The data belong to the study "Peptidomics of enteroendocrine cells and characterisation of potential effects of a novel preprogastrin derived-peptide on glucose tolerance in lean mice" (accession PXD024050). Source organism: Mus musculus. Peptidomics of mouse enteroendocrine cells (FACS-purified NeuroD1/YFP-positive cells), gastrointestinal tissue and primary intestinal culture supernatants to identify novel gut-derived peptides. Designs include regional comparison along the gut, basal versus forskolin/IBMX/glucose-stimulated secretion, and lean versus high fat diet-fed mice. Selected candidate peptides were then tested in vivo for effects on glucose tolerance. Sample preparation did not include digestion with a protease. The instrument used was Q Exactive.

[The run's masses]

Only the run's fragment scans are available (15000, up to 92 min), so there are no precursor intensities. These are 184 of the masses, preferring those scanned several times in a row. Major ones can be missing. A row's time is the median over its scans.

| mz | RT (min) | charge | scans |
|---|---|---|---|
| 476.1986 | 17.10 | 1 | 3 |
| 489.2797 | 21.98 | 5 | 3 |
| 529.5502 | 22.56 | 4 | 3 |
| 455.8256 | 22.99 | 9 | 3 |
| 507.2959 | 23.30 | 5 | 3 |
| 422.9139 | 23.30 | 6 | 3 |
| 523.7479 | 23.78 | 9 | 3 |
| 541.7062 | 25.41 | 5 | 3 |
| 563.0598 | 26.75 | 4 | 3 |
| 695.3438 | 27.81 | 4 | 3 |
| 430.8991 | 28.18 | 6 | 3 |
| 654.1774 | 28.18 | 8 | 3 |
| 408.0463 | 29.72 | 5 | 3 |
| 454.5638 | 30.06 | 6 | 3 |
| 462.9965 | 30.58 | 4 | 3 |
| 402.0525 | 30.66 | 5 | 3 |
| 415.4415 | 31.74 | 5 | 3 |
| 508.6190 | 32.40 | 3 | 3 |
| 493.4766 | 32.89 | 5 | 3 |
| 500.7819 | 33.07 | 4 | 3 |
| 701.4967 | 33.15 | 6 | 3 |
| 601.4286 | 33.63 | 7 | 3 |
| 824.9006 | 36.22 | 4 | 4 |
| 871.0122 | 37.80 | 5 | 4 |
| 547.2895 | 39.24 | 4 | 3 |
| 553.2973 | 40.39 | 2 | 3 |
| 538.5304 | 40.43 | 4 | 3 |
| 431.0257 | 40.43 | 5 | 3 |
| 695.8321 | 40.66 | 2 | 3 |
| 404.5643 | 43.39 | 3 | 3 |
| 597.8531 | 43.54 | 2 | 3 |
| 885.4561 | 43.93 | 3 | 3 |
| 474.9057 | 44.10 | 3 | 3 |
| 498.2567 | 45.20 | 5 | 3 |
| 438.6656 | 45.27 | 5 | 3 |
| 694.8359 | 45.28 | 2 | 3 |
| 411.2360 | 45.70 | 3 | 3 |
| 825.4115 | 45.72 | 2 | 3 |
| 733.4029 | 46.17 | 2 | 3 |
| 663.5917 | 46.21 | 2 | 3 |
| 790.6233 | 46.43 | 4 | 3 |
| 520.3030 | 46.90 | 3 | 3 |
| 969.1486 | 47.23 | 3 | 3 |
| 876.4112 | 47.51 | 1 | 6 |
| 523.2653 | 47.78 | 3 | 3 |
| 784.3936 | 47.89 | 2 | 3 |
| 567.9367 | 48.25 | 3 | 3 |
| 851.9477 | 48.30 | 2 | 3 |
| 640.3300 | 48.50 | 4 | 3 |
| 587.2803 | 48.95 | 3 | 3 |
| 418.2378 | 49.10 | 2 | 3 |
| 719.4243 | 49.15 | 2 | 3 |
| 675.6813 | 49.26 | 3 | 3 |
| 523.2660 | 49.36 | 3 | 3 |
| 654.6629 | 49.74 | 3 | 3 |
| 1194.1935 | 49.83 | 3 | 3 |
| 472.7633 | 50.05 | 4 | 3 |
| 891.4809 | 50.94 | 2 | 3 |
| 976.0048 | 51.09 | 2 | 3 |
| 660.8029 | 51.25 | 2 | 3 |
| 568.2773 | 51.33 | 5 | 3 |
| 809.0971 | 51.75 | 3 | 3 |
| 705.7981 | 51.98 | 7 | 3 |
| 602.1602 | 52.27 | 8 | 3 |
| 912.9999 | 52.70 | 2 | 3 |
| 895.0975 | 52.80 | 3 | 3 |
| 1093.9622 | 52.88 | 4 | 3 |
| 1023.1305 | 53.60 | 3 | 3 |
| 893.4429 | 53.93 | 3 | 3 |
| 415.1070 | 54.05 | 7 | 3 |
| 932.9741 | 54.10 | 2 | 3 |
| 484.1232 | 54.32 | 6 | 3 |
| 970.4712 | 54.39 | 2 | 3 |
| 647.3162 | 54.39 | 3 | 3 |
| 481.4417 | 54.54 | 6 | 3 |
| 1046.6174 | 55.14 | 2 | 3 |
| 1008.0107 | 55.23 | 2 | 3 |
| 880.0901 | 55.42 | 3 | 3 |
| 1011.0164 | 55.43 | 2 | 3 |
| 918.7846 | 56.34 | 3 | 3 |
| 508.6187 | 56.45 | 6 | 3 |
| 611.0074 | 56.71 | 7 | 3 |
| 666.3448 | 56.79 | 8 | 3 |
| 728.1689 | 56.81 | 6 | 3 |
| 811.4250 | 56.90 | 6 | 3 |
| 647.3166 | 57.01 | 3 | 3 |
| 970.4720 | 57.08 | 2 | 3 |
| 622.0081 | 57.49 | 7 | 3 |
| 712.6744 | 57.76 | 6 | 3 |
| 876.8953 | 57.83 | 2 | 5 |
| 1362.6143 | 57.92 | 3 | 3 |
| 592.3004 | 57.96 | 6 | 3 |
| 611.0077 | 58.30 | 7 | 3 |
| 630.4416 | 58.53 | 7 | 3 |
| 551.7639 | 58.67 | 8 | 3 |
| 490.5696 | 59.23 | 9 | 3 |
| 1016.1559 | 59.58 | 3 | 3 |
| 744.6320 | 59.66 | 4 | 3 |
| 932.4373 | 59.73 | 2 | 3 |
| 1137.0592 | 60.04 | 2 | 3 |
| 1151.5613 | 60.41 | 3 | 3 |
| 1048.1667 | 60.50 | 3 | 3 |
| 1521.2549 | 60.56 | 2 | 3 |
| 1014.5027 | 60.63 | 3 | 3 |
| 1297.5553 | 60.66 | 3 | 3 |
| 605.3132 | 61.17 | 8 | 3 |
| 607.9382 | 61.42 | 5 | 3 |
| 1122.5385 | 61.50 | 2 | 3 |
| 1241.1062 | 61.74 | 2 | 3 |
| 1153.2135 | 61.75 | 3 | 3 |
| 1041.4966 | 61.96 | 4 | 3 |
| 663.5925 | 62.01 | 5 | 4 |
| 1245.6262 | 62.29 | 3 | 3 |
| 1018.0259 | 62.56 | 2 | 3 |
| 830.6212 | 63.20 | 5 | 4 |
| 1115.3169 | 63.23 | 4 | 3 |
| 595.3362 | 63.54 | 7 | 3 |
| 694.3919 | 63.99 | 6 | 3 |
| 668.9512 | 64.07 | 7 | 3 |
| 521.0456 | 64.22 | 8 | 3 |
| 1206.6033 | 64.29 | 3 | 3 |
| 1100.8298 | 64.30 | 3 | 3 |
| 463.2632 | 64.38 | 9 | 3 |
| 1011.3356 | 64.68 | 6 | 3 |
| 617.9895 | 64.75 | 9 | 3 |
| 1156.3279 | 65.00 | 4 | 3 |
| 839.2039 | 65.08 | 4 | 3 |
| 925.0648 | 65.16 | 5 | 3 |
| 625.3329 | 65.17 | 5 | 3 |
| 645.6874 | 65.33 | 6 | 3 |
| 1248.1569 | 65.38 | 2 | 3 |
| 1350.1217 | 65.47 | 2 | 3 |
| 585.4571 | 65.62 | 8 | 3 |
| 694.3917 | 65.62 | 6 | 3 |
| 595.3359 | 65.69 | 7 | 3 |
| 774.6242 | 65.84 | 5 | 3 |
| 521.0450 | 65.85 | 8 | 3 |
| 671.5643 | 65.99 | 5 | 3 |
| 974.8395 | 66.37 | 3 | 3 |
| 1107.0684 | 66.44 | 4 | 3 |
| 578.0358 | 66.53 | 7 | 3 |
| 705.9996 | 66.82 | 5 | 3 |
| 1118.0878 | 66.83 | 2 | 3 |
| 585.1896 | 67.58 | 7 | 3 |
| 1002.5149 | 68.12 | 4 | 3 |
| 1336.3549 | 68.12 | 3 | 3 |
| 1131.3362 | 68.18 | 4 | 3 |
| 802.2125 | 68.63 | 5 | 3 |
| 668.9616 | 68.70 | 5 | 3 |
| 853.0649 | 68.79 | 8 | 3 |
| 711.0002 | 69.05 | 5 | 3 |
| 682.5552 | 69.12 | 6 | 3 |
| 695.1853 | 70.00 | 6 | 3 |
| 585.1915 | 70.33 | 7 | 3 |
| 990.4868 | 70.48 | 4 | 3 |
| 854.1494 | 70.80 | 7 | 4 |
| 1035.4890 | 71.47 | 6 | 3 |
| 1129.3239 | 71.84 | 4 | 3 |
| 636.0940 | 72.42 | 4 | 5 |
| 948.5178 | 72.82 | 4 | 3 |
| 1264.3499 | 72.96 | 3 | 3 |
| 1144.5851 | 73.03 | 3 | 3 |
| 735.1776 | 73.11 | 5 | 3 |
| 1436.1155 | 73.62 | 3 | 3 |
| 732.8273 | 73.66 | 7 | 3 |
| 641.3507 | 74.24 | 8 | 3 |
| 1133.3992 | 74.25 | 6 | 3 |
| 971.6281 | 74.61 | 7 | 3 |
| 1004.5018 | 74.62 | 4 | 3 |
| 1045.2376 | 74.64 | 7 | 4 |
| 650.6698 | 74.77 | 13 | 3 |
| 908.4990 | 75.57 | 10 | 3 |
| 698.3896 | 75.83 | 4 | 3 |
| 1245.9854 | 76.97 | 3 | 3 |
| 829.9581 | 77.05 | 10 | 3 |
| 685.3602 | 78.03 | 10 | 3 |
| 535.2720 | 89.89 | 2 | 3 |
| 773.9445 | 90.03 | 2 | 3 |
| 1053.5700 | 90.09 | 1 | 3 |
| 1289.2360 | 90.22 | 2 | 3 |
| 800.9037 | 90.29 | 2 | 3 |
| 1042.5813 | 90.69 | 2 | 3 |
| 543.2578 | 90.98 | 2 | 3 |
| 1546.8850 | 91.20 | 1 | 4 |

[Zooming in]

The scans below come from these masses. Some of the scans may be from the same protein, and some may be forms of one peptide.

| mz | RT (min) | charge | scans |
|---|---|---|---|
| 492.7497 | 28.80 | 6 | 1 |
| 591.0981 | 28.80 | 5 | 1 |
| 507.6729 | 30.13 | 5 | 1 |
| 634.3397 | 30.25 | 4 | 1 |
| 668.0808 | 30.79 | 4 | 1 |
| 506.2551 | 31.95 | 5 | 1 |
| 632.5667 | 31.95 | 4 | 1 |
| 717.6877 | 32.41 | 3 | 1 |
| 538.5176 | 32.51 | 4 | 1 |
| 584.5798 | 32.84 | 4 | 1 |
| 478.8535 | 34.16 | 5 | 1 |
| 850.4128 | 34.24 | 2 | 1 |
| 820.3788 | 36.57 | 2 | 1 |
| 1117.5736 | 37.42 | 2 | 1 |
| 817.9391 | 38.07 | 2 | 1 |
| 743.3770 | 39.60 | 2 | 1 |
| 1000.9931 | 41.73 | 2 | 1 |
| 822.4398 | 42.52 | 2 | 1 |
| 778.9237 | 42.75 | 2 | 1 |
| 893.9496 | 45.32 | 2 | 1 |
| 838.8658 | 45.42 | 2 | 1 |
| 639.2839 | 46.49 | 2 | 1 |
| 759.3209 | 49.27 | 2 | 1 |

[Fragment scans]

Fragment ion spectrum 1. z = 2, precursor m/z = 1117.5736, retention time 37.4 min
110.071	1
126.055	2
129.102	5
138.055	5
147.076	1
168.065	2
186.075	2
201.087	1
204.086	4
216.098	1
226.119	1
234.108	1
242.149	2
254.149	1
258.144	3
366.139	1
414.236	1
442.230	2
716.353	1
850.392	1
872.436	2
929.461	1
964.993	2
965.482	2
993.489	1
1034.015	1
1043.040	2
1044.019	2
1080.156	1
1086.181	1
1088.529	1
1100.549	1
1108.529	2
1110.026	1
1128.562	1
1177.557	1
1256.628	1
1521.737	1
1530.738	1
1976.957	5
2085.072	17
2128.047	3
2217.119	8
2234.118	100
Peak labels: y8 = 850.392, y14 = 1521.737, b3 +GAL = 242.149, b5 +AE = 442.230, b19++ = 964.993, b21 +GV = 2085.072, b21++ = 1043.040, y10-H2O = 1088.529, precursor = 2234.118
Top candidate: GALAEISASKEAQKEKDTAGVM (prob. 90%)
Protein: Protein phosphatase 1 regulatory subunit 12A (Ppp1r12a, Q9DBR7)

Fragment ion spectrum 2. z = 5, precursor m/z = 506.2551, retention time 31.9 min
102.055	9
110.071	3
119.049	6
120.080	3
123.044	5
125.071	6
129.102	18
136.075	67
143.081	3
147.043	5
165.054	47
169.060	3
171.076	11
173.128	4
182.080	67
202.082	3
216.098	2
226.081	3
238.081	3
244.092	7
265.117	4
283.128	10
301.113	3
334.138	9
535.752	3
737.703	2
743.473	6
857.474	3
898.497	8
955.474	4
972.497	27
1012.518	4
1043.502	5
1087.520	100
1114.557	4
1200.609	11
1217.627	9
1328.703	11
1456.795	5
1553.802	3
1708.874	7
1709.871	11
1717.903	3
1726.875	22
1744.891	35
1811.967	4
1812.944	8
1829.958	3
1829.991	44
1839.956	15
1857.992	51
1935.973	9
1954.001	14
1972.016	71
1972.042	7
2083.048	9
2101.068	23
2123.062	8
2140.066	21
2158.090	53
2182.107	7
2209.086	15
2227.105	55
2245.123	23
Peak labels: y1 +Y = 182.080, y2 +T = 283.128, b6 = 857.474, b7 +D = 972.497, b8 +D = 1087.520, b9 +L = 1200.609, b10 +K = 1328.703, b11 +K = 1456.795, b14 +NSS = 1744.891, b15 +I = 1857.992, b16 +N = 1972.042, b17 +E = 2101.068, b18 +G = 2158.090, b19 +S = 2245.123, y2-H2O = 265.117, b7-NH3 = 955.474, b8-NH3++ = 535.752, b12-NH3 = 1553.802, b16-H2O = 1954.001, b17-H2O = 2083.048, b18-H2O = 2140.066, b19-H2O = 2227.105, b19-NH3++ = 1114.557, a15 = 1829.991, int(NS) = 202.082, int(NE-CO) = 216.098, int(NE-H2O) = 226.081, int(NE) = 244.092, int(NEG) = 301.113, E immonium = 102.055, Y immonium = 136.075
Top candidate: TRRKWEDDLKKNSSINEGSTY (prob. 99%)
Protein: Protein phosphatase 1 regulatory subunit 12A (Ppp1r12a, Q9DBR7)

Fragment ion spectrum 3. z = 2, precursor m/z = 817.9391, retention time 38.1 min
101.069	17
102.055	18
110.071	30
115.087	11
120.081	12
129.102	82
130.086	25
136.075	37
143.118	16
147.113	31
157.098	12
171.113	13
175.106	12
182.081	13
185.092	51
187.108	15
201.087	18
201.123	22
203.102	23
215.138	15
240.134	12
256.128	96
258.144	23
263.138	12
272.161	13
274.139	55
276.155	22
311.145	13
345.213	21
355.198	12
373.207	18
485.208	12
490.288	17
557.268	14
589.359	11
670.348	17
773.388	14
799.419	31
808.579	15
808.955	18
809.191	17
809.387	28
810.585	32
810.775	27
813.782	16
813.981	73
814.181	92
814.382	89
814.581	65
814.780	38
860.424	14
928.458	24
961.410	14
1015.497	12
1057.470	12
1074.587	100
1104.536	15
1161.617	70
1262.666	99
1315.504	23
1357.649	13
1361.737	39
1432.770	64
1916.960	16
Peak labels: y1 +K = 147.113, y2 +E = 276.155, y4 +TL = 490.288, y5 +V = 589.359, y9 = 1074.587, y10 +S = 1161.617, y11 +T = 1262.666, y12 +V = 1361.737, y13 +A = 1432.770, b2 +TT = 203.102, b3 +A = 274.139, b4 +V = 373.207, y1-H2O = 129.102, y1-NH3 = 130.086, y2-H2O = 258.144, b2-H2O = 185.092, b3-H2O = 256.128, b4-H2O = 355.198, a2 = 175.106, a4 = 345.213, int(AV-CO) = 143.118, int(AV) = 171.113, int(VT) = 201.123, int(TL) = 215.138, int(TAV) = 272.161, E immonium = 102.055
Top candidate: TTAVTSPMKEVTLEK (prob. 99%)
Protein: Mitotic interactor and substrate of PLK1 (Misp, Q9D279)

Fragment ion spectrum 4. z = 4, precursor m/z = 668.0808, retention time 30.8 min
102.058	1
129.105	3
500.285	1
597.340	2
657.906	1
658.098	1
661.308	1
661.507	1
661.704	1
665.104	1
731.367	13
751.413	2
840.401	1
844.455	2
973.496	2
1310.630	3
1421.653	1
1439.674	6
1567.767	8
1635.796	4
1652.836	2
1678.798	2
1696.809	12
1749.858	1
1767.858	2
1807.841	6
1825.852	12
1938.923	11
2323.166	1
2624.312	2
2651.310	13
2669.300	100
Peak labels: y12 = 1310.630, y13 +E = 1439.674, y14 +K = 1567.767, y15 +E = 1696.809, y16 +E = 1825.852, y17 +I = 1938.923, b7 = 731.367, b8 +I = 844.455, b9 +E = 973.496, y13-H2O = 1421.653, y15-H2O = 1678.798, y15-NH3++ = 840.401, y16-H2O = 1807.841, precursor = 2669.300
Top candidate: RLASTSDIEEKENRESSSLRTSSS (prob. 90%)
Protein: Protein phosphatase 1 regulatory subunit 12A (Ppp1r12a, Q9DBR7)

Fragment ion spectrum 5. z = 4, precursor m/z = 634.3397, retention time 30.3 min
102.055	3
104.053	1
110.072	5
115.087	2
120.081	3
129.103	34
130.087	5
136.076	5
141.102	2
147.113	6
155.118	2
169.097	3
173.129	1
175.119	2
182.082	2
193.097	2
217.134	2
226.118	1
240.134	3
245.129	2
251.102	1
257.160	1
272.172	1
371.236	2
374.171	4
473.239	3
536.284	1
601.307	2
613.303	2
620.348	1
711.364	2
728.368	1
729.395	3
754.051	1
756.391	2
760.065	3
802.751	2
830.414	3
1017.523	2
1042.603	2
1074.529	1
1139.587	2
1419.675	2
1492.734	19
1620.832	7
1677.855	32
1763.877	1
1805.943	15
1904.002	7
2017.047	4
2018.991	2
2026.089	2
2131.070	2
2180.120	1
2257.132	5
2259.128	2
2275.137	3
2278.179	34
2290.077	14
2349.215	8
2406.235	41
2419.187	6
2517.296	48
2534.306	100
Peak labels: y1 +K = 147.113, y14 = 1492.734, y15 +K = 1620.832, y16 +G = 1677.855, y17 +K = 1805.943, y19++ +EV = 1017.523, y21 +PF = 2278.179, y21++ = 1139.587, y21+++ = 760.065, y22 +A = 2349.215, y23 +G = 2406.235, y23+++ = 802.751, b3 +KGA = 257.160, b7 = 729.395, b10 +KGK = 1042.603, b19 = 2017.047, b20 +N = 2131.070, b22 +SG = 2275.137, y1-H2O = 129.103, y1-NH3 = 130.087, b2-NH3 = 169.097, b3-NH3 = 240.134, b6-NH3 = 613.303, b22-H2O = 2257.132, int(PF-CO) = 217.134, int(GAP) = 226.118, int(PF) = 245.129, int(PFE) = 374.171, int(PFEV) = 473.239, E immonium = 102.055, M immonium = 104.053, F immonium = 120.081
Top candidate: KGAPFEVKGKGVC[+57.0215]RAQTMANSGIK (prob. 99%)
Protein: Aminoacyl tRNA synthase complex-interacting multifunctional protein 1 (Aimp1, P31230)

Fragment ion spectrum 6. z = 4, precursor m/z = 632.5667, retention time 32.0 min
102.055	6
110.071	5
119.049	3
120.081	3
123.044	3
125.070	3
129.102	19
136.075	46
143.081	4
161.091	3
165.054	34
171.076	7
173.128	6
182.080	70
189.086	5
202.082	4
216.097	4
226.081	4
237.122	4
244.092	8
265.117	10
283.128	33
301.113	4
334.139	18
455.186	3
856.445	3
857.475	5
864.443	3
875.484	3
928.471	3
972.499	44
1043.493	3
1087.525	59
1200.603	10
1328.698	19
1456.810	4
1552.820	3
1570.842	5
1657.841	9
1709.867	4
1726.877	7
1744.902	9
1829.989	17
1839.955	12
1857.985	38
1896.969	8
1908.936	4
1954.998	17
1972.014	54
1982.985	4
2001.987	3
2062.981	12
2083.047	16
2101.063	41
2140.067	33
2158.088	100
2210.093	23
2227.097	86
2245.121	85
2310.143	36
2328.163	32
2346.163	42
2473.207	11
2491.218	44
The same neutral mass as scan 2, at another charge and at about the same time. Recurring here: scan 2's b14, b15, b16, b17, b18, b19, y1 and y2.
Peak labels: y1 +Y = 182.080, y2 +T = 283.128, b6 = 857.475, b7 +D = 972.499, b8 +D = 1087.525, b9 +L = 1200.603, b10 +K = 1328.698, b11 +K = 1456.810, b12 +N = 1570.842, b14 +SS = 1744.902, b15 +I = 1857.985, b16 +N = 1972.014, b17 +E = 2101.063, b18 +G = 2158.088, b19 +S = 2245.121, b20 +T = 2346.163, y2-H2O = 265.117, b12-H2O = 1552.820, b14-H2O = 1726.877, b14-NH3++ = 864.443, b15-H2O = 1839.955, b16-NH3 = 1954.998, b17-H2O = 2083.047, b18-H2O = 2140.067, b19-H2O = 2227.097, b20-H2O = 2328.163, a15 = 1829.989, int(ST-CO) = 161.091, int(ST-H2O) = 171.076, int(ST) = 189.086, int(NS) = 202.082, int(NE-CO) = 216.097, int(NE-H2O) = 226.081, int(NE) = 244.092, int(NEG) = 301.113, E immonium = 102.055, Y immonium = 136.075
Top candidate: TRRKWEDDLKKNSSINEGSTY (prob. 99%)
Protein: Protein phosphatase 1 regulatory subunit 12A (Ppp1r12a, Q9DBR7)

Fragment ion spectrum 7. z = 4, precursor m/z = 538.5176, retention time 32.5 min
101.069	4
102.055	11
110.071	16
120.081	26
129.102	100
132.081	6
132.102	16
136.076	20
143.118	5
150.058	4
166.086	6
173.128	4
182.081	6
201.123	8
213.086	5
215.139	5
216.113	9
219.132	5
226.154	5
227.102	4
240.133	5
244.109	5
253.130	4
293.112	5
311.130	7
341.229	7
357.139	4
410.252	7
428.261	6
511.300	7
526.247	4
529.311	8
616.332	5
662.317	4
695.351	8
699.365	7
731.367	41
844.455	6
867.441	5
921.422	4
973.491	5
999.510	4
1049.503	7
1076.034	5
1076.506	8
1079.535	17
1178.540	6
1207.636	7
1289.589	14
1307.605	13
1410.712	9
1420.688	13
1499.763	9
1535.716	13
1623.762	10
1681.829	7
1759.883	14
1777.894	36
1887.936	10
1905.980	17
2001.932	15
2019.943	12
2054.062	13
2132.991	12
Against scan 4, the neutral mass is about 518.25 Da lighter. Shared peaks include scan 4's b7, b8 and b9. Shifted by that mass: scan 4's y13 to 921.422 (y8 here), y16 to 1307.605 (y11 here), y17 to 1420.688 (y12 here).
Peak labels: y1 +L = 132.102, y2 +S = 219.132, y8 = 921.422, y11 +EEK = 1307.605, y12 +I = 1420.688, y13 +D = 1535.716, b3 +RLA = 341.229, b4 +S = 428.261, b5 +T = 529.311, b6 +S = 616.332, b7 +D = 731.367, b8 +I = 844.455, b9 +E = 973.491, b18 = 2019.943, y2-H2O = 201.123, y11-H2O = 1289.589, b4-H2O = 410.252, b5-H2O = 511.300, b18-H2O = 2001.932, precursor++ = 1076.034, E immonium = 102.055
Top candidate: RLASTSDIEEKENRESSSL (prob. 99%)
Protein: Protein phosphatase 1 regulatory subunit 12A (Ppp1r12a, Q9DBR7)

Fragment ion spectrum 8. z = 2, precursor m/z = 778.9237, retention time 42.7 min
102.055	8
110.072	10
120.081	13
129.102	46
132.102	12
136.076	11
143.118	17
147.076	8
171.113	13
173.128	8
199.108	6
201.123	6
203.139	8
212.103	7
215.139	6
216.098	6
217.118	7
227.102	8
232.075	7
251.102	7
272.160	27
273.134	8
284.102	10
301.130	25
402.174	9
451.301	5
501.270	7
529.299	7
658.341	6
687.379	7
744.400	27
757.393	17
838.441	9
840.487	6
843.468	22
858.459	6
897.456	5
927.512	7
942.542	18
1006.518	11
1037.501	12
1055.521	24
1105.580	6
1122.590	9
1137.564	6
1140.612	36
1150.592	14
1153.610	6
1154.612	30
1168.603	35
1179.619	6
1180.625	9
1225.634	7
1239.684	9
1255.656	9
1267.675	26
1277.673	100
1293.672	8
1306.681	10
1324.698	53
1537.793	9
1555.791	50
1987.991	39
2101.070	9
Peak labels: b7 = 757.393, b10 +PNS = 1055.521, b11 +L = 1168.603, b12 +V = 1267.675, b13 +G = 1324.698, y1-H2O = 102.055, y2-H2O = 215.139, y3-H2O = 272.160, b10-H2O = 1037.501, b11-H2O = 1150.592, b13-H2O = 1306.681, a11 = 1140.612, a12 = 1239.684
Top candidate: ASSQLNRPNSLVGIT (prob. 90%)
Protein: Protein phosphatase 1 regulatory subunit 12A (Ppp1r12a, Q9DBR7)
Probably mixed in: NWTPESPTIKPSPT/2 at m/z 777.89, with y2 = 217.118, b2 = 301.130, b3 = 402.174, y5 = 529.299, y8 = 840.487, y9 = 927.512, y11 = 1153.610

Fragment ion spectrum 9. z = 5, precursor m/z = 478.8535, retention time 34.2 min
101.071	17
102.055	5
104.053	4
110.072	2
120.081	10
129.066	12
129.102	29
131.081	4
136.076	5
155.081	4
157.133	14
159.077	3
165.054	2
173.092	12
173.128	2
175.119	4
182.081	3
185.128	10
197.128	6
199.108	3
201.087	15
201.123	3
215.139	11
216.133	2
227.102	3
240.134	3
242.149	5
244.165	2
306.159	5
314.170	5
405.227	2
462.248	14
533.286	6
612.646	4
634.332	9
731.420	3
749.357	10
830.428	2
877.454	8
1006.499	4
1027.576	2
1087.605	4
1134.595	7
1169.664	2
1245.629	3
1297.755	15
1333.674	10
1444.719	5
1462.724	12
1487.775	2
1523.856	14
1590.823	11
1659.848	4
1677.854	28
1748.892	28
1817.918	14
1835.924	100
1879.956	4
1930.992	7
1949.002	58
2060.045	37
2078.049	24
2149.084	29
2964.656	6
Against scan 1, the neutral mass is about 156.10 Da heavier. The peaks in common include that scan's b3. Shifted by that mass: scan 1's y8 to 1006.499 (y9 here), y14 to 1677.854 (y15 here).
Peak labels: y1 +R = 175.119, y2 +M = 306.159, y3 +V = 405.227, y4 +G = 462.248, y5 +A = 533.286, y6 +T = 634.332, y7 +D = 749.357, y8 +K = 877.454, y9 +E = 1006.499, y10 +K = 1134.595, y12 +AQ = 1333.674, y13 +E = 1462.724, y14 +K = 1590.823, y15 +S = 1677.854, y16 +A = 1748.892, y17 +S = 1835.924, y17+++ = 612.646, y18 +I = 1949.002, y19 +E = 2078.049, y20 +A = 2149.084, b2 +GA = 129.066, b3 +L = 242.149, y11-NH3 = 1245.629, y13-H2O = 1444.719, y15-H2O = 1659.848, y15-H2O++ = 830.428, y17-H2O = 1817.918, y18-H2O = 1930.992, y19-H2O = 2060.045, a2 = 101.071, int(SA-CO) = 131.081, int(TA-H2O) = 155.081, int(AL-CO) = 157.133, int(SA) = 159.077, int(TA) = 173.092, int(IS-CO) = 173.128, int(AL) = 185.128, int(AE) = 201.087, int(IS) = 201.123, int(SK) = 216.133, int(LAE) = 314.170, E immonium = 102.055, M immonium = 104.053
Top candidate: GALAEISASKEAQKEKDTAGVMR (prob. 99%)
Protein: Protein phosphatase 1 regulatory subunit 12A (Ppp1r12a, Q9DBR7)

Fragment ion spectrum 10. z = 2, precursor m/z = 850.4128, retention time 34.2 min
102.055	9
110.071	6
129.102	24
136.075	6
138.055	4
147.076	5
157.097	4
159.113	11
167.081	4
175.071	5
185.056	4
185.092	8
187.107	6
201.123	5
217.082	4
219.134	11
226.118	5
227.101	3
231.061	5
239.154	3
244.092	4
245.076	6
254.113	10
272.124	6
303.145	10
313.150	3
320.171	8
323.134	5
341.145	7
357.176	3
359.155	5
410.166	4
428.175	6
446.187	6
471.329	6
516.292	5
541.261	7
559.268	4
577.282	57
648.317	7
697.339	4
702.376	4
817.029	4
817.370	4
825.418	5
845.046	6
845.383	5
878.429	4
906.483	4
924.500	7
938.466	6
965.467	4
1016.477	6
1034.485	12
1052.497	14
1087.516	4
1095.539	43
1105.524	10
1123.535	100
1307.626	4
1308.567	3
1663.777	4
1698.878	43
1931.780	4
Peak labels: y2 +SL = 219.134, y6 = 577.282, y7 +A = 648.317, b2 +YR = 320.171, b4 +PV = 516.292, b8 = 878.429, b9 +S = 965.467, b10 +S = 1052.497, b11 +A = 1123.535, b13 +PS = 1307.626, y2-H2O = 201.123, y6-H2O = 559.268, b2-NH3 = 303.145, b10-H2O = 1034.485, b11-H2O = 1105.524, a11 = 1095.539, int(SS-CO) = 147.076, int(PS-CO) = 157.097, int(VS-CO) = 159.113, int(PS-H2O) = 167.081, int(SS) = 175.071, int(PS) = 185.092, int(VS) = 187.107, int(PSS-H2O) = 254.113, int(PSS) = 272.124, int(PSSS) = 359.155, int(PSSSS) = 446.187, Y immonium = 136.075
Top candidate: YRPVSTSSSSAPSSSSL (prob. 99%)
Protein: Protein phosphatase 1 regulatory subunit 12A (Ppp1r12a, Q9DBR7)

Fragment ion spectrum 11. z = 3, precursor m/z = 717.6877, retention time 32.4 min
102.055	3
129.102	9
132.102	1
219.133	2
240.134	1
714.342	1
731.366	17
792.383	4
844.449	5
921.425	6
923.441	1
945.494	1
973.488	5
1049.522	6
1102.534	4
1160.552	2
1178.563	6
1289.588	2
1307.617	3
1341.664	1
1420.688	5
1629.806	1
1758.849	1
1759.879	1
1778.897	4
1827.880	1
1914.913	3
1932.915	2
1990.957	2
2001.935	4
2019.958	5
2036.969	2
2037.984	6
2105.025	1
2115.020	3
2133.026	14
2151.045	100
Same neutral mass as scan 7, in a different charge state and at about the same time. Shared peaks include scan 7's b7, b8, b9, b18, y1, y2, y8 and y12.
Peak labels: y1 +L = 132.102, y2 +S = 219.133, y7 = 792.383, y8 +E = 921.425, y9 +K = 1049.522, y10 +E = 1178.563, y12 +IE = 1420.688, b7 = 731.366, b8 +I = 844.449, b9 +E = 973.488, b10 +E = 1102.534, b14 = 1629.806, b15 +E = 1758.849, b16++ +S = 923.441, b17 +S = 1932.915, b18 +S = 2019.958, y10-H2O = 1160.552, y11-H2O = 1289.588, b7-NH3 = 714.342, b12-H2O = 1341.664, b16-H2O = 1827.880, b17-H2O = 1914.913, b18-H2O = 2001.935, a9 = 945.494, precursor = 2151.045, E immonium = 102.055
Top candidate: RLASTSDIEEKENRESSSL (prob. 99%)
Protein: Protein phosphatase 1 regulatory subunit 12A (Ppp1r12a, Q9DBR7)

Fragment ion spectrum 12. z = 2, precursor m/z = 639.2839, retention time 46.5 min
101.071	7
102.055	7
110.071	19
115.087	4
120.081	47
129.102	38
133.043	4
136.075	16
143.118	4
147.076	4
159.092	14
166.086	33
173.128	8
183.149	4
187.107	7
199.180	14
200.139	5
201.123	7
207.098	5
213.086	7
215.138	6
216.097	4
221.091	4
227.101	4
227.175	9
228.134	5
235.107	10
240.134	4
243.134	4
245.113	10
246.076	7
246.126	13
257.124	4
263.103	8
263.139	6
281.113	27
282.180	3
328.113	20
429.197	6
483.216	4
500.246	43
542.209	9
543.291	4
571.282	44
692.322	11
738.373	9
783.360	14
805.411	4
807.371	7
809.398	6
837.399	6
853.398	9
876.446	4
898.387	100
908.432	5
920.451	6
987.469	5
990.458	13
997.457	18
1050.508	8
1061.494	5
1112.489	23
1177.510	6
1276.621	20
Peak labels: y1 +F = 166.086, y2 +D = 281.113, b4 = 500.246, b5 +A = 571.282, b7 +PD = 783.360, b8 +D = 898.387, b9 +V = 997.457, b10 +D = 1112.489, y2-H2O = 263.103, b4-NH3 = 483.216, a5 = 543.291, int(PD) = 213.086, int(PDD) = 328.113, int(PDDVD) = 542.209, F immonium = 120.081
Top candidate: RDLDAPDDVDF (prob. 98%)
Protein: Serrate RNA effector molecule homolog (Srrt, Q99MR6)

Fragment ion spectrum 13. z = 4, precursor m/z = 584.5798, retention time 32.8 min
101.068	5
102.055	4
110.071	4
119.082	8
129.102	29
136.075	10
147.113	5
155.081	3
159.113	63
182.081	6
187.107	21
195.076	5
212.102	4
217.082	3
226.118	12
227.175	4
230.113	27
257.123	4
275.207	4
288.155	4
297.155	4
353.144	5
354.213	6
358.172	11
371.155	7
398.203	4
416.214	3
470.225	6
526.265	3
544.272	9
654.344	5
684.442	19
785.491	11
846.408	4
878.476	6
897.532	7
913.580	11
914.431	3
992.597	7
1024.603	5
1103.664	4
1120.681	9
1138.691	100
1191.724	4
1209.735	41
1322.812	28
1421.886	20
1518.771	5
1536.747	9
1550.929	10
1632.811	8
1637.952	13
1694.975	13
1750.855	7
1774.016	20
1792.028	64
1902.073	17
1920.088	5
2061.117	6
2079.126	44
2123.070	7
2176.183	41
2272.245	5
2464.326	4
Peak labels: y1 +K = 147.113, y2 +K = 275.207, y6 = 684.442, y7 +T = 785.491, y8 +K = 913.580, y10 +PQ = 1138.691, y11 +A = 1209.735, y12 +I = 1322.812, y13 +V = 1421.886, y14 +E = 1550.929, y15 +S = 1637.952, y16 +G = 1694.975, y17 +P = 1792.028, y18 +Q = 1920.088, b2 +SV = 187.107, b3 +T = 288.155, b4 +Q = 416.214, b5 +Q = 544.272, y1-H2O = 129.102, y9-NH3 = 1024.603, y10-H2O = 1120.681, y11-H2O = 1191.724, y17-H2O = 1774.016, y18-H2O = 1902.073, b4-H2O = 398.203, b5-H2O = 526.265, a2 = 159.113, int(PG) = 155.081, int(TQ-H2O) = 212.102, int(SE) = 217.082, int(QP) = 226.118, int(TQ) = 230.113, int(QQ) = 257.123, int(APQ) = 297.155, int(PQK) = 354.213, int(TQQ) = 358.172, int(PGSE) = 371.155, int(PGSEV) = 470.225, E immonium = 102.055
Top candidate: SVTQQPGSEVIAPQKTPAQLKK (prob. 99%)
Protein: Valine--tRNA ligase (Vars1, Q9Z1Q9)

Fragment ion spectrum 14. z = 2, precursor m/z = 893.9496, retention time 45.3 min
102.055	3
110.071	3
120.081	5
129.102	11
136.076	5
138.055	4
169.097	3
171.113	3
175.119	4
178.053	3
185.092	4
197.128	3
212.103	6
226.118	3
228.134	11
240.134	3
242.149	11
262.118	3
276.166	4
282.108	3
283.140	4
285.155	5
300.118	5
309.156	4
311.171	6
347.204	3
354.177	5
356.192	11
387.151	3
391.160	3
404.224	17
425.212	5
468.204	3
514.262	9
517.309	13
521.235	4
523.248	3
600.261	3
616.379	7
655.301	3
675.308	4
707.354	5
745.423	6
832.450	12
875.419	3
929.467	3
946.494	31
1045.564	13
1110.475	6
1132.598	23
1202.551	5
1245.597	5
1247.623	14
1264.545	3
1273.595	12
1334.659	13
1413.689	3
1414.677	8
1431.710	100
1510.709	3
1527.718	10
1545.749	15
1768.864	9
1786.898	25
Peak labels: y1 +R = 175.119, y2 +T = 276.166, y3 +A = 347.204, y4 +G = 404.224, y5 +L = 517.309, y6 +V = 616.379, y7 +E = 745.423, y8 +S = 832.450, y9 +N = 946.494, y10 +V = 1045.564, y11 +S = 1132.598, y12 +D = 1247.623, y13 +S = 1334.659, y14 +P = 1431.710, y15 +N = 1545.749, b3 +AGI = 242.149, b4 +N = 356.192, b7 +PSD = 655.301, y9-NH3 = 929.467, y14-H2O = 1413.689, y14-NH3 = 1414.677, y14-H2O++ = 707.354, b6-NH3 = 523.248, precursor = 1786.898, int(GI) = 171.113, int(PS) = 185.092, int(NP) = 212.103, int(IN) = 228.134, int(PSD-H2O) = 282.108, int(GIN) = 285.155, int(PSD) = 300.118, int(PSDS) = 387.151, int(PSDSVN) = 600.261, E immonium = 102.055
Top candidate: AGINPSDSVNSEVLGATR (prob. 99%)
Protein: Mitotic interactor and substrate of PLK1 (Misp, Q9D279)

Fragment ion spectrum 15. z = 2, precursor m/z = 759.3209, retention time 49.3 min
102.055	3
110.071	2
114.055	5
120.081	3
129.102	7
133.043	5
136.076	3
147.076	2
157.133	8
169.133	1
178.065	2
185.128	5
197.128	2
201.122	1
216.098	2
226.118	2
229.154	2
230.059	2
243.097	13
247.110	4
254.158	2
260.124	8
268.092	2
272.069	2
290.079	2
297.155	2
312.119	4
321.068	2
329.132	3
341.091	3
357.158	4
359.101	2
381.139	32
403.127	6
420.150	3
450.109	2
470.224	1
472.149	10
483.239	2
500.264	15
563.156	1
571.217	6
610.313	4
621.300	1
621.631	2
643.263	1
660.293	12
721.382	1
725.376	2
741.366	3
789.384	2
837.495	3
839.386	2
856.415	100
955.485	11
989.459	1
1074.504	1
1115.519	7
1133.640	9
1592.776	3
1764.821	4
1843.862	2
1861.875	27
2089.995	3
Peak labels: y2 +PM = 247.110, y4 +PR = 500.264, y5 +C[+57.0215] = 660.293, y7 +PV = 856.415, y8 +V = 955.485, y9 +C[+57.0215] = 1115.519, b1 +[+42.0106]-A = 114.055, b2 +E = 243.097, b3 +C[+57.0215] = 403.127, b4 +C[+57.0215] = 563.156, y4-NH3 = 483.239, y5-NH3 = 643.263, y7-NH3 = 839.386, int(VP-CO) = 169.133, int(VP) = 197.128, int(PR) = 254.158, int(EC[+57.0215]-H2O) = 272.069, int(EC[+57.0215]) = 290.079, int(C[+57.0215]C[+57.0215]) = 321.068, int(C[+57.0215]VP) = 357.158, int(EC[+57.0215]C[+57.0215]) = 450.109, int(PVC[+57.0215]PR) = 610.313, E immonium = 102.055, C(cam) immonium = 133.043
Top candidate: [+42.0106]-AEC[+57.0215]C[+57.0215]VPVC[+57.0215]PRPM (prob. 99%)
Protein: Non-selective voltage-gated ion channel VDAC2 (Vdac2, Q60930)

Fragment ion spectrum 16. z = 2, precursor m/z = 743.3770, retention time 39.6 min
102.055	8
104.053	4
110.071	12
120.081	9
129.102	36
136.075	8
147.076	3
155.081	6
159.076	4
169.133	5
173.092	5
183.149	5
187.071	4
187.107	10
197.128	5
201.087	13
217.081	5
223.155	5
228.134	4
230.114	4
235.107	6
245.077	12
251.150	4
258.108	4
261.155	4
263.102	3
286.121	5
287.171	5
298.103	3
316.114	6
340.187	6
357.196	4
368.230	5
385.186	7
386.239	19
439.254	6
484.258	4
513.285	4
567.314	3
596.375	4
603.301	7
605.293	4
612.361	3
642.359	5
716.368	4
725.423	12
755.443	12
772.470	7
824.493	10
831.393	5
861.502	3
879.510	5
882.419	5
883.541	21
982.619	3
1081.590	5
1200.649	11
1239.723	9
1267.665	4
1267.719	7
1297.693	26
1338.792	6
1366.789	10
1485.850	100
Peak labels: b2 +SA = 159.076, b3 +K = 287.171, b4 +V = 386.239, b6 +PL = 596.375, b7 +E = 725.423, b8 +V = 824.493, b10 +QE = 1081.590, b12 +AD = 1267.665, y2-H2O = 201.087, y3-H2O = 316.114, b4-H2O = 368.230, E immonium = 102.055
Top candidate: SAKVPLEVQEADEA (prob. 99%)
Protein: Valine--tRNA ligase (Vars1, Q9Z1Q9)

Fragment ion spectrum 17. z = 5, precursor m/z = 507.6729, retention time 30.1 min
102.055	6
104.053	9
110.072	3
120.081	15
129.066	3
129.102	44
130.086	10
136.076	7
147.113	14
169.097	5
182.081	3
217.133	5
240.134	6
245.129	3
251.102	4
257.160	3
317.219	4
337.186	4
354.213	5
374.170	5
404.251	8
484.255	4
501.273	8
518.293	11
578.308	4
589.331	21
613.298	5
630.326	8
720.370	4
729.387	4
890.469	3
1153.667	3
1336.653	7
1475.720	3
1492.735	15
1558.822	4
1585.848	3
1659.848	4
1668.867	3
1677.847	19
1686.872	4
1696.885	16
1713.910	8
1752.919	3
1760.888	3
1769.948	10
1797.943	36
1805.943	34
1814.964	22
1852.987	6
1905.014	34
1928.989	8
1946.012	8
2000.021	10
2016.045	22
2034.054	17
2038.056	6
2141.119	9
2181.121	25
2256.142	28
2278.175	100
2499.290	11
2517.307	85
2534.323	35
Same neutral mass as scan 5, at another charge and at about the same time. The peaks in common include scan 5's b3, b7, y1, y14, y16, y17 and y21.
Peak labels: y1 +K = 147.113, y3 +GI = 317.219, y4 +S = 404.251, y5 +N = 518.293, y6 +A = 589.331, y7 +M = 720.370, y12 = 1336.653, y14 +GV = 1492.735, y16 +GK = 1677.847, y17 +K = 1805.943, y18 +V = 1905.014, y19 +E = 2034.054, y20 +F = 2181.121, y21 +P = 2278.175, b3 +KGA = 257.160, b4 +P = 354.213, b6 +FE = 630.326, b7 +V = 729.387, b15 = 1585.848, b16 +Q = 1713.910, b17 +T = 1814.964, b18 +M = 1946.012, y1-H2O = 129.102, y1-NH3 = 130.086, y14-NH3 = 1475.720, y16-H2O = 1659.848, y19-H2O = 2016.045, b2-NH3 = 169.097, b3-NH3 = 240.134, b3-H2O++ = 120.081, b4-NH3 = 337.186, b5-NH3 = 484.255, b6-NH3 = 613.298, b16-NH3 = 1696.885, b17-NH3 = 1797.943, b18-NH3 = 1928.989, b19-NH3 = 2000.021, precursor = 2534.323, int(GA) = 129.066, int(PF-CO) = 217.133, int(PF) = 245.129, int(PFE) = 374.170, E immonium = 102.055, M immonium = 104.053
Top candidate: KGAPFEVKGKGVC[+57.0215]RAQTMANSGIK (prob. 99%)
Protein: Aminoacyl tRNA synthase complex-interacting multifunctional protein 1 (Aimp1, P31230)

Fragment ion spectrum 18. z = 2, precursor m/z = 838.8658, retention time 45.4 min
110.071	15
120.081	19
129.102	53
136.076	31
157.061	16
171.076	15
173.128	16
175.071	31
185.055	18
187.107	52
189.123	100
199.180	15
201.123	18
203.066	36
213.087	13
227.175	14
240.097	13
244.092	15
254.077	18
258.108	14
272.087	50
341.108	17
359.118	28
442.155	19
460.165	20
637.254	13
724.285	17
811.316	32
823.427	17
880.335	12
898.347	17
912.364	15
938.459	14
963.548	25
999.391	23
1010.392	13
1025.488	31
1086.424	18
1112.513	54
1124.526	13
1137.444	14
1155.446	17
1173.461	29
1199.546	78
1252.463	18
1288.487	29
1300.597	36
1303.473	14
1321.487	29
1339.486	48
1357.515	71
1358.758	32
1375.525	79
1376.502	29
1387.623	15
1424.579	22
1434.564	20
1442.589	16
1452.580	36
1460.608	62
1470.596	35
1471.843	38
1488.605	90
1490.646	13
Peak labels: y2 +LG = 189.123, y7 = 823.427, y8 +D = 938.459, y9 +S = 1025.488, y10 +S = 1112.513, y11 +S = 1199.546, y12 +T = 1300.597, y13 +S = 1387.623, b2 +DS = 203.066, b10 = 1010.392, b11 +Y = 1173.461, b12 +D = 1288.487, b13 +S = 1375.525, b14 +L = 1488.605, b2-H2O = 185.055, b3-H2O = 272.087, b4-H2O = 359.118, b5-H2O = 460.165, b11-H2O = 1155.446, b13-H2O = 1357.515, b14-H2O = 1470.596, a2 = 175.071, a14 = 1460.608, int(SL-CO) = 173.128, int(LL-CO) = 199.180, int(SL) = 201.123, int(LL) = 227.175, Y immonium = 136.076
Top candidate: DSSSTSSSDRYDSLLG (prob. 99%)
Protein: Protein phosphatase 1 regulatory subunit 12A (Ppp1r12a, Q9DBR7)

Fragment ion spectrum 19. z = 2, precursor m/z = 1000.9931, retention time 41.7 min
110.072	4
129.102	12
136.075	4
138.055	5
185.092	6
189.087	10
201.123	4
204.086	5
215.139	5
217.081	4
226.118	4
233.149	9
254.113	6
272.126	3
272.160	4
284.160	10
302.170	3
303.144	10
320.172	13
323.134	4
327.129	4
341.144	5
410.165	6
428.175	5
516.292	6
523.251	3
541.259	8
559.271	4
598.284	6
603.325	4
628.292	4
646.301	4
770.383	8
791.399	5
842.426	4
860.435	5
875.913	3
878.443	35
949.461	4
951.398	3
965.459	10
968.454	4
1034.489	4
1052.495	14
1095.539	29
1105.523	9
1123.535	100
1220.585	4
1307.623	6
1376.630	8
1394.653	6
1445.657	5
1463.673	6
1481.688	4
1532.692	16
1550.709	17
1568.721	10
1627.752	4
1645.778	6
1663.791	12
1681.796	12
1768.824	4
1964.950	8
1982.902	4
Against scan 10, this peptide measures about 301.16 Da heavier. Recurring here: scan 10's b2, b4, b8, b9, b10, b11 and b13.
Peak labels: y2 +TL = 233.149, b2 +YR = 320.172, b4 +PV = 516.292, b5 +S = 603.325, b7 +TS = 791.399, b8 +S = 878.443, b9 +S = 965.459, b10 +S = 1052.495, b11 +A = 1123.535, b12 +P = 1220.585, b13 +S = 1307.623, b14 +S = 1394.653, b15 +S = 1481.688, b16 +S = 1568.721, b17 +L = 1681.796, b18 +S = 1768.824, y2-H2O = 215.139, y3-H2O = 302.170, b2-NH3 = 303.144, b8-H2O = 860.435, b10-H2O = 1034.489, b11-H2O = 1105.523, b14-H2O = 1376.630, b15-H2O = 1463.673, b16-H2O = 1550.709, b17-H2O = 1663.791, b18-H2O++ = 875.913, a11 = 1095.539, int(PS) = 185.092, int(ST) = 189.087, int(SL) = 201.123, int(PSS-H2O) = 254.113, int(PSS) = 272.126, int(PVS) = 284.160, int(PVSTSS) = 559.271, Y immonium = 136.075
Top candidate: YRPVSTSSSSAPSSSSLSTL (prob. 99%)
Protein: Protein phosphatase 1 regulatory subunit 12A (Ppp1r12a, Q9DBR7)

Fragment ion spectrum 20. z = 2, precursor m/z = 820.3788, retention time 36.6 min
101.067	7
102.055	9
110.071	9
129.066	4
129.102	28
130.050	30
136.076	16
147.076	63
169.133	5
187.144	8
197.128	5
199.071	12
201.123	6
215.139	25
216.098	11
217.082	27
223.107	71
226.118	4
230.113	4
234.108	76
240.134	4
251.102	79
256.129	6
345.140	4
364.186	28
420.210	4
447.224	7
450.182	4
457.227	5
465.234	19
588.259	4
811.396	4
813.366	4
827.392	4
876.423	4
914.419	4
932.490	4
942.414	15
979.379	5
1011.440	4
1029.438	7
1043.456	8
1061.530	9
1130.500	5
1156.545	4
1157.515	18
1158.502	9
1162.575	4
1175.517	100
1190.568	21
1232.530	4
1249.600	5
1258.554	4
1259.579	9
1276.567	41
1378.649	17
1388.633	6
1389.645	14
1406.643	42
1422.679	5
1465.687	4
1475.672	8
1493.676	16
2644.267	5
Peak labels: y1 +Q = 147.076, y2 +S = 234.108, y4 +SE = 450.182, y10 = 1175.517, y10++ = 588.259, y11 +T = 1276.567, y12 +L = 1389.645, b2 +SY = 251.102, b3 +L = 364.186, b4 +T = 465.234, b8 = 932.490, b9 +E = 1061.530, b10 +E = 1190.568, b12 +SE = 1406.643, b13 +S = 1493.676, y1-H2O = 129.066, y1-NH3 = 130.050, y2-H2O = 216.098, y2-NH3 = 217.082, y3-H2O = 345.140, y10-H2O = 1157.515, y10-NH3 = 1158.502, y11-H2O = 1258.554, b4-H2O = 447.224, b11-H2O = 1259.579, b12-H2O = 1388.633, b13-H2O = 1475.672, a2 = 223.107, a10 = 1162.575, a12 = 1378.649, a13 = 1465.687, int(PV-CO) = 169.133, int(LT-CO) = 187.144, int(PV) = 197.128, int(LT) = 215.139, E immonium = 102.055, Y immonium = 136.076
Top candidate: SYLTPVRDEESESQ (prob. 99%)
Protein: Protein phosphatase 1 regulatory subunit 12A (Ppp1r12a, Q9DBR7)

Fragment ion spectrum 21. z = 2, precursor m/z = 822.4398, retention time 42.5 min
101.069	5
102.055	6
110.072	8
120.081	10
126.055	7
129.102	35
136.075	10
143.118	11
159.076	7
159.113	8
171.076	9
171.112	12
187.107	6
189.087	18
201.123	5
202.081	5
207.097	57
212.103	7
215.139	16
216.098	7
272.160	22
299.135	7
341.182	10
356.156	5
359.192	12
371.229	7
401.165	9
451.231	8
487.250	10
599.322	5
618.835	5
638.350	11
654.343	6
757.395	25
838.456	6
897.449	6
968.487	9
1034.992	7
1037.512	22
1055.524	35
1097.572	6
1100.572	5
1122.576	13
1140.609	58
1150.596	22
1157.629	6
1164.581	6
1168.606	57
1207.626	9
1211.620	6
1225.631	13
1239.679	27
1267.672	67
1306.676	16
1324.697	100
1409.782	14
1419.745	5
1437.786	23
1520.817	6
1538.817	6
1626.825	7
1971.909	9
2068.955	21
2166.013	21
Relative to scan 8, this peptide measures about 87.03 Da heavier. Recurring here: scan 8's b7, b10, b11, b12 and b13.
Peak labels: y2 +TS = 207.097, y11 = 1157.629, b2 +AS = 159.076, b5 +SQL = 487.250, b7 +NR = 757.395, b9 +PN = 968.487, b10 +S = 1055.524, b11 +L = 1168.606, b12 +V = 1267.672, b13 +G = 1324.697, b14 +I = 1437.786, b15 +T = 1538.817, y2-H2O = 189.087, y4-H2O = 359.192, y11-NH3 = 1140.609, b4-H2O = 356.156, b10-H2O = 1037.512, b11-H2O = 1150.596, b13-H2O = 1306.676, b13-NH3++ = 654.343, b15-H2O = 1520.817, a12 = 1239.679, a14 = 1409.782, int(GI-CO) = 143.118, int(GI) = 171.112, int(SL) = 201.123, int(NS) = 202.081, int(PN) = 212.103, int(IT) = 215.139, int(SQ) = 216.098, int(GIT) = 272.160, int(PNS) = 299.135, int(VGIT) = 371.229
Top candidate: ASSQLNRPNSLVGITS (prob. 99%)
Protein: Protein phosphatase 1 regulatory subunit 12A (Ppp1r12a, Q9DBR7)

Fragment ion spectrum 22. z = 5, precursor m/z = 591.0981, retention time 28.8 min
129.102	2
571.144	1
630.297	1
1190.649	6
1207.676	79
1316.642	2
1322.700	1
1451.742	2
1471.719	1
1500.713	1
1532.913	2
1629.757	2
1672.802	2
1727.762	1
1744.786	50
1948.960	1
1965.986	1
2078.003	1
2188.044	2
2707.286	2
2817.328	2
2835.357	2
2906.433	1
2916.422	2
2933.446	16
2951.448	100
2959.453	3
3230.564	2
Peak labels: y10 = 1207.676, y11 +D = 1322.700, y12 +E = 1451.742, y16 = 1965.986, b5 = 630.297, b12 = 1500.713, b13 +E = 1629.757, b14 +D = 1744.786, y10-NH3 = 1190.649, y16-NH3 = 1948.960, y17-NH3 = 2078.003, y22-NH3 = 2707.286, y23-NH3 = 2835.357, b14-NH3 = 1727.762, precursor = 2951.448
Top candidate: VQRDMVQETQREEDHRREGLQVGR (prob. 60%) or other (prob. 40%)
Protein: Mitotic interactor and substrate of PLK1 (Misp, Q9D279), if the peptide is right

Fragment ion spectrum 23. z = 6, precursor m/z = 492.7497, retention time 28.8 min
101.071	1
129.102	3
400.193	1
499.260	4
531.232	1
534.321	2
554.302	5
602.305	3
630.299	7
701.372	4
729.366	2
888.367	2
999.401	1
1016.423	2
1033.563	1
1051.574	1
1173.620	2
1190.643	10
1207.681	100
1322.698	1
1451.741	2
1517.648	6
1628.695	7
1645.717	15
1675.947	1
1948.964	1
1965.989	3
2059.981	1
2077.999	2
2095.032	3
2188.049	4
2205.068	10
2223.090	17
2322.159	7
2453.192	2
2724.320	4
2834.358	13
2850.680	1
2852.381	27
Peak labels: y10 = 1207.681, y11 +D = 1322.698, y12 +E = 1451.741, y16 = 1965.989, y17 +E = 2095.032, y18 +Q = 2223.090, y19 +V = 2322.159, y20 +M = 2453.192, y22 +RD = 2724.320, y23 +Q = 2852.381, b4 = 499.260, b5 +M = 630.299, b6 +V = 729.366, y10-NH3 = 1190.643, y16-NH3 = 1948.964, y17-NH3 = 2077.999, y18-H2O = 2205.068, y23-H2O = 2834.358, a5 = 602.305, a6 = 701.372, int(QRD) = 400.193, int(QRDM) = 531.232, Q immonium = 101.071
Top candidate: VQRDMVQETQREEDHRREGLQVGR (prob. 90%)
Protein: Mitotic interactor and substrate of PLK1 (Misp, Q9D279)

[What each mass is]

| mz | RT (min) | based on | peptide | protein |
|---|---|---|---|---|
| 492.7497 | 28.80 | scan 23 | VQRDMVQETQREEDHRREGLQVGR | Misp |
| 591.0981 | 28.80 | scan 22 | VQRDMVQETQREEDHRREGLQVGR (uncertain) | Misp, if the peptide is right |
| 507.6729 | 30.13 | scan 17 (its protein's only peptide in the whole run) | KGAPFEVKGKGVC[+57.0215]RAQTMANSGIK | Aimp1 (rests on one peptide) |
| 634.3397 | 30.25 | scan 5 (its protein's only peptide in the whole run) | KGAPFEVKGKGVC[+57.0215]RAQTMANSGIK | Aimp1 (rests on one peptide) |
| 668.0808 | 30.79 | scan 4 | RLASTSDIEEKENRESSSLRTSSS | Ppp1r12a |
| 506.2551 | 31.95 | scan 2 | TRRKWEDDLKKNSSINEGSTY | Ppp1r12a |
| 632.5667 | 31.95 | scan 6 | TRRKWEDDLKKNSSINEGSTY | Ppp1r12a |
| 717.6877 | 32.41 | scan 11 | RLASTSDIEEKENRESSSL | Ppp1r12a |
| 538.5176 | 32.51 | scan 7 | RLASTSDIEEKENRESSSL | Ppp1r12a |
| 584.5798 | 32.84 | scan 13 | SVTQQPGSEVIAPQKTPAQLKK | Vars1 |
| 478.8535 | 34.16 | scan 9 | GALAEISASKEAQKEKDTAGVMR | Ppp1r12a |
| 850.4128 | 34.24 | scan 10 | YRPVSTSSSSAPSSSSL | Ppp1r12a |
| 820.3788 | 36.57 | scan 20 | SYLTPVRDEESESQ | Ppp1r12a |
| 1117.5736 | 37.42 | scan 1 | GALAEISASKEAQKEKDTAGVM | Ppp1r12a |
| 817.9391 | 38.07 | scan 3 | TTAVTSPMKEVTLEK | Misp |
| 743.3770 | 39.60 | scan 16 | SAKVPLEVQEADEA | Vars1 |
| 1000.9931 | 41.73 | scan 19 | YRPVSTSSSSAPSSSSLSTL | Ppp1r12a |
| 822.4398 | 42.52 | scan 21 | ASSQLNRPNSLVGITS | Ppp1r12a |
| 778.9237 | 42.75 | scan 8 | ASSQLNRPNSLVGIT | Ppp1r12a |
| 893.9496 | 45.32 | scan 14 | AGINPSDSVNSEVLGATR | Misp |
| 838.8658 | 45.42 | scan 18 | DSSSTSSSDRYDSLLG | Ppp1r12a |
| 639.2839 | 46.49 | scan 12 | RDLDAPDDVDF | Srrt |
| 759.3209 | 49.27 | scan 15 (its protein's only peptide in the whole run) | [+42.0106]-AEC[+57.0215]C[+57.0215]VPVC[+57.0215]PRPM | Vdac2 (rests on one peptide) |

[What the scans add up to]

- Scans 1, 2, 4, 6, 7, 8, 9, 10, 11, 18, 19, 20 and 21: 11 peptides of Protein phosphatase 1 regulatory subunit 12A (Ppp1r12a, Q9DBR7). These scans cover residues 447-469, 504-527, 529-549, 666-679, 767-786, 792-807 and 890-905 of its 1029 residues.
- Scans 3, 14 and 23: 3 peptides of Mitotic interactor and substrate of PLK1 (Misp, Q9D279). These scans cover residues 215-229, 321-344 and 608-625 of its 648 residues. Scan 22 may belong here too.
- Scans 13 and 16: 2 peptides of Valine--tRNA ligase (Vars1, Q9Z1Q9). These scans cover residues 215-236 and 1227-1240 of its 1263 residues.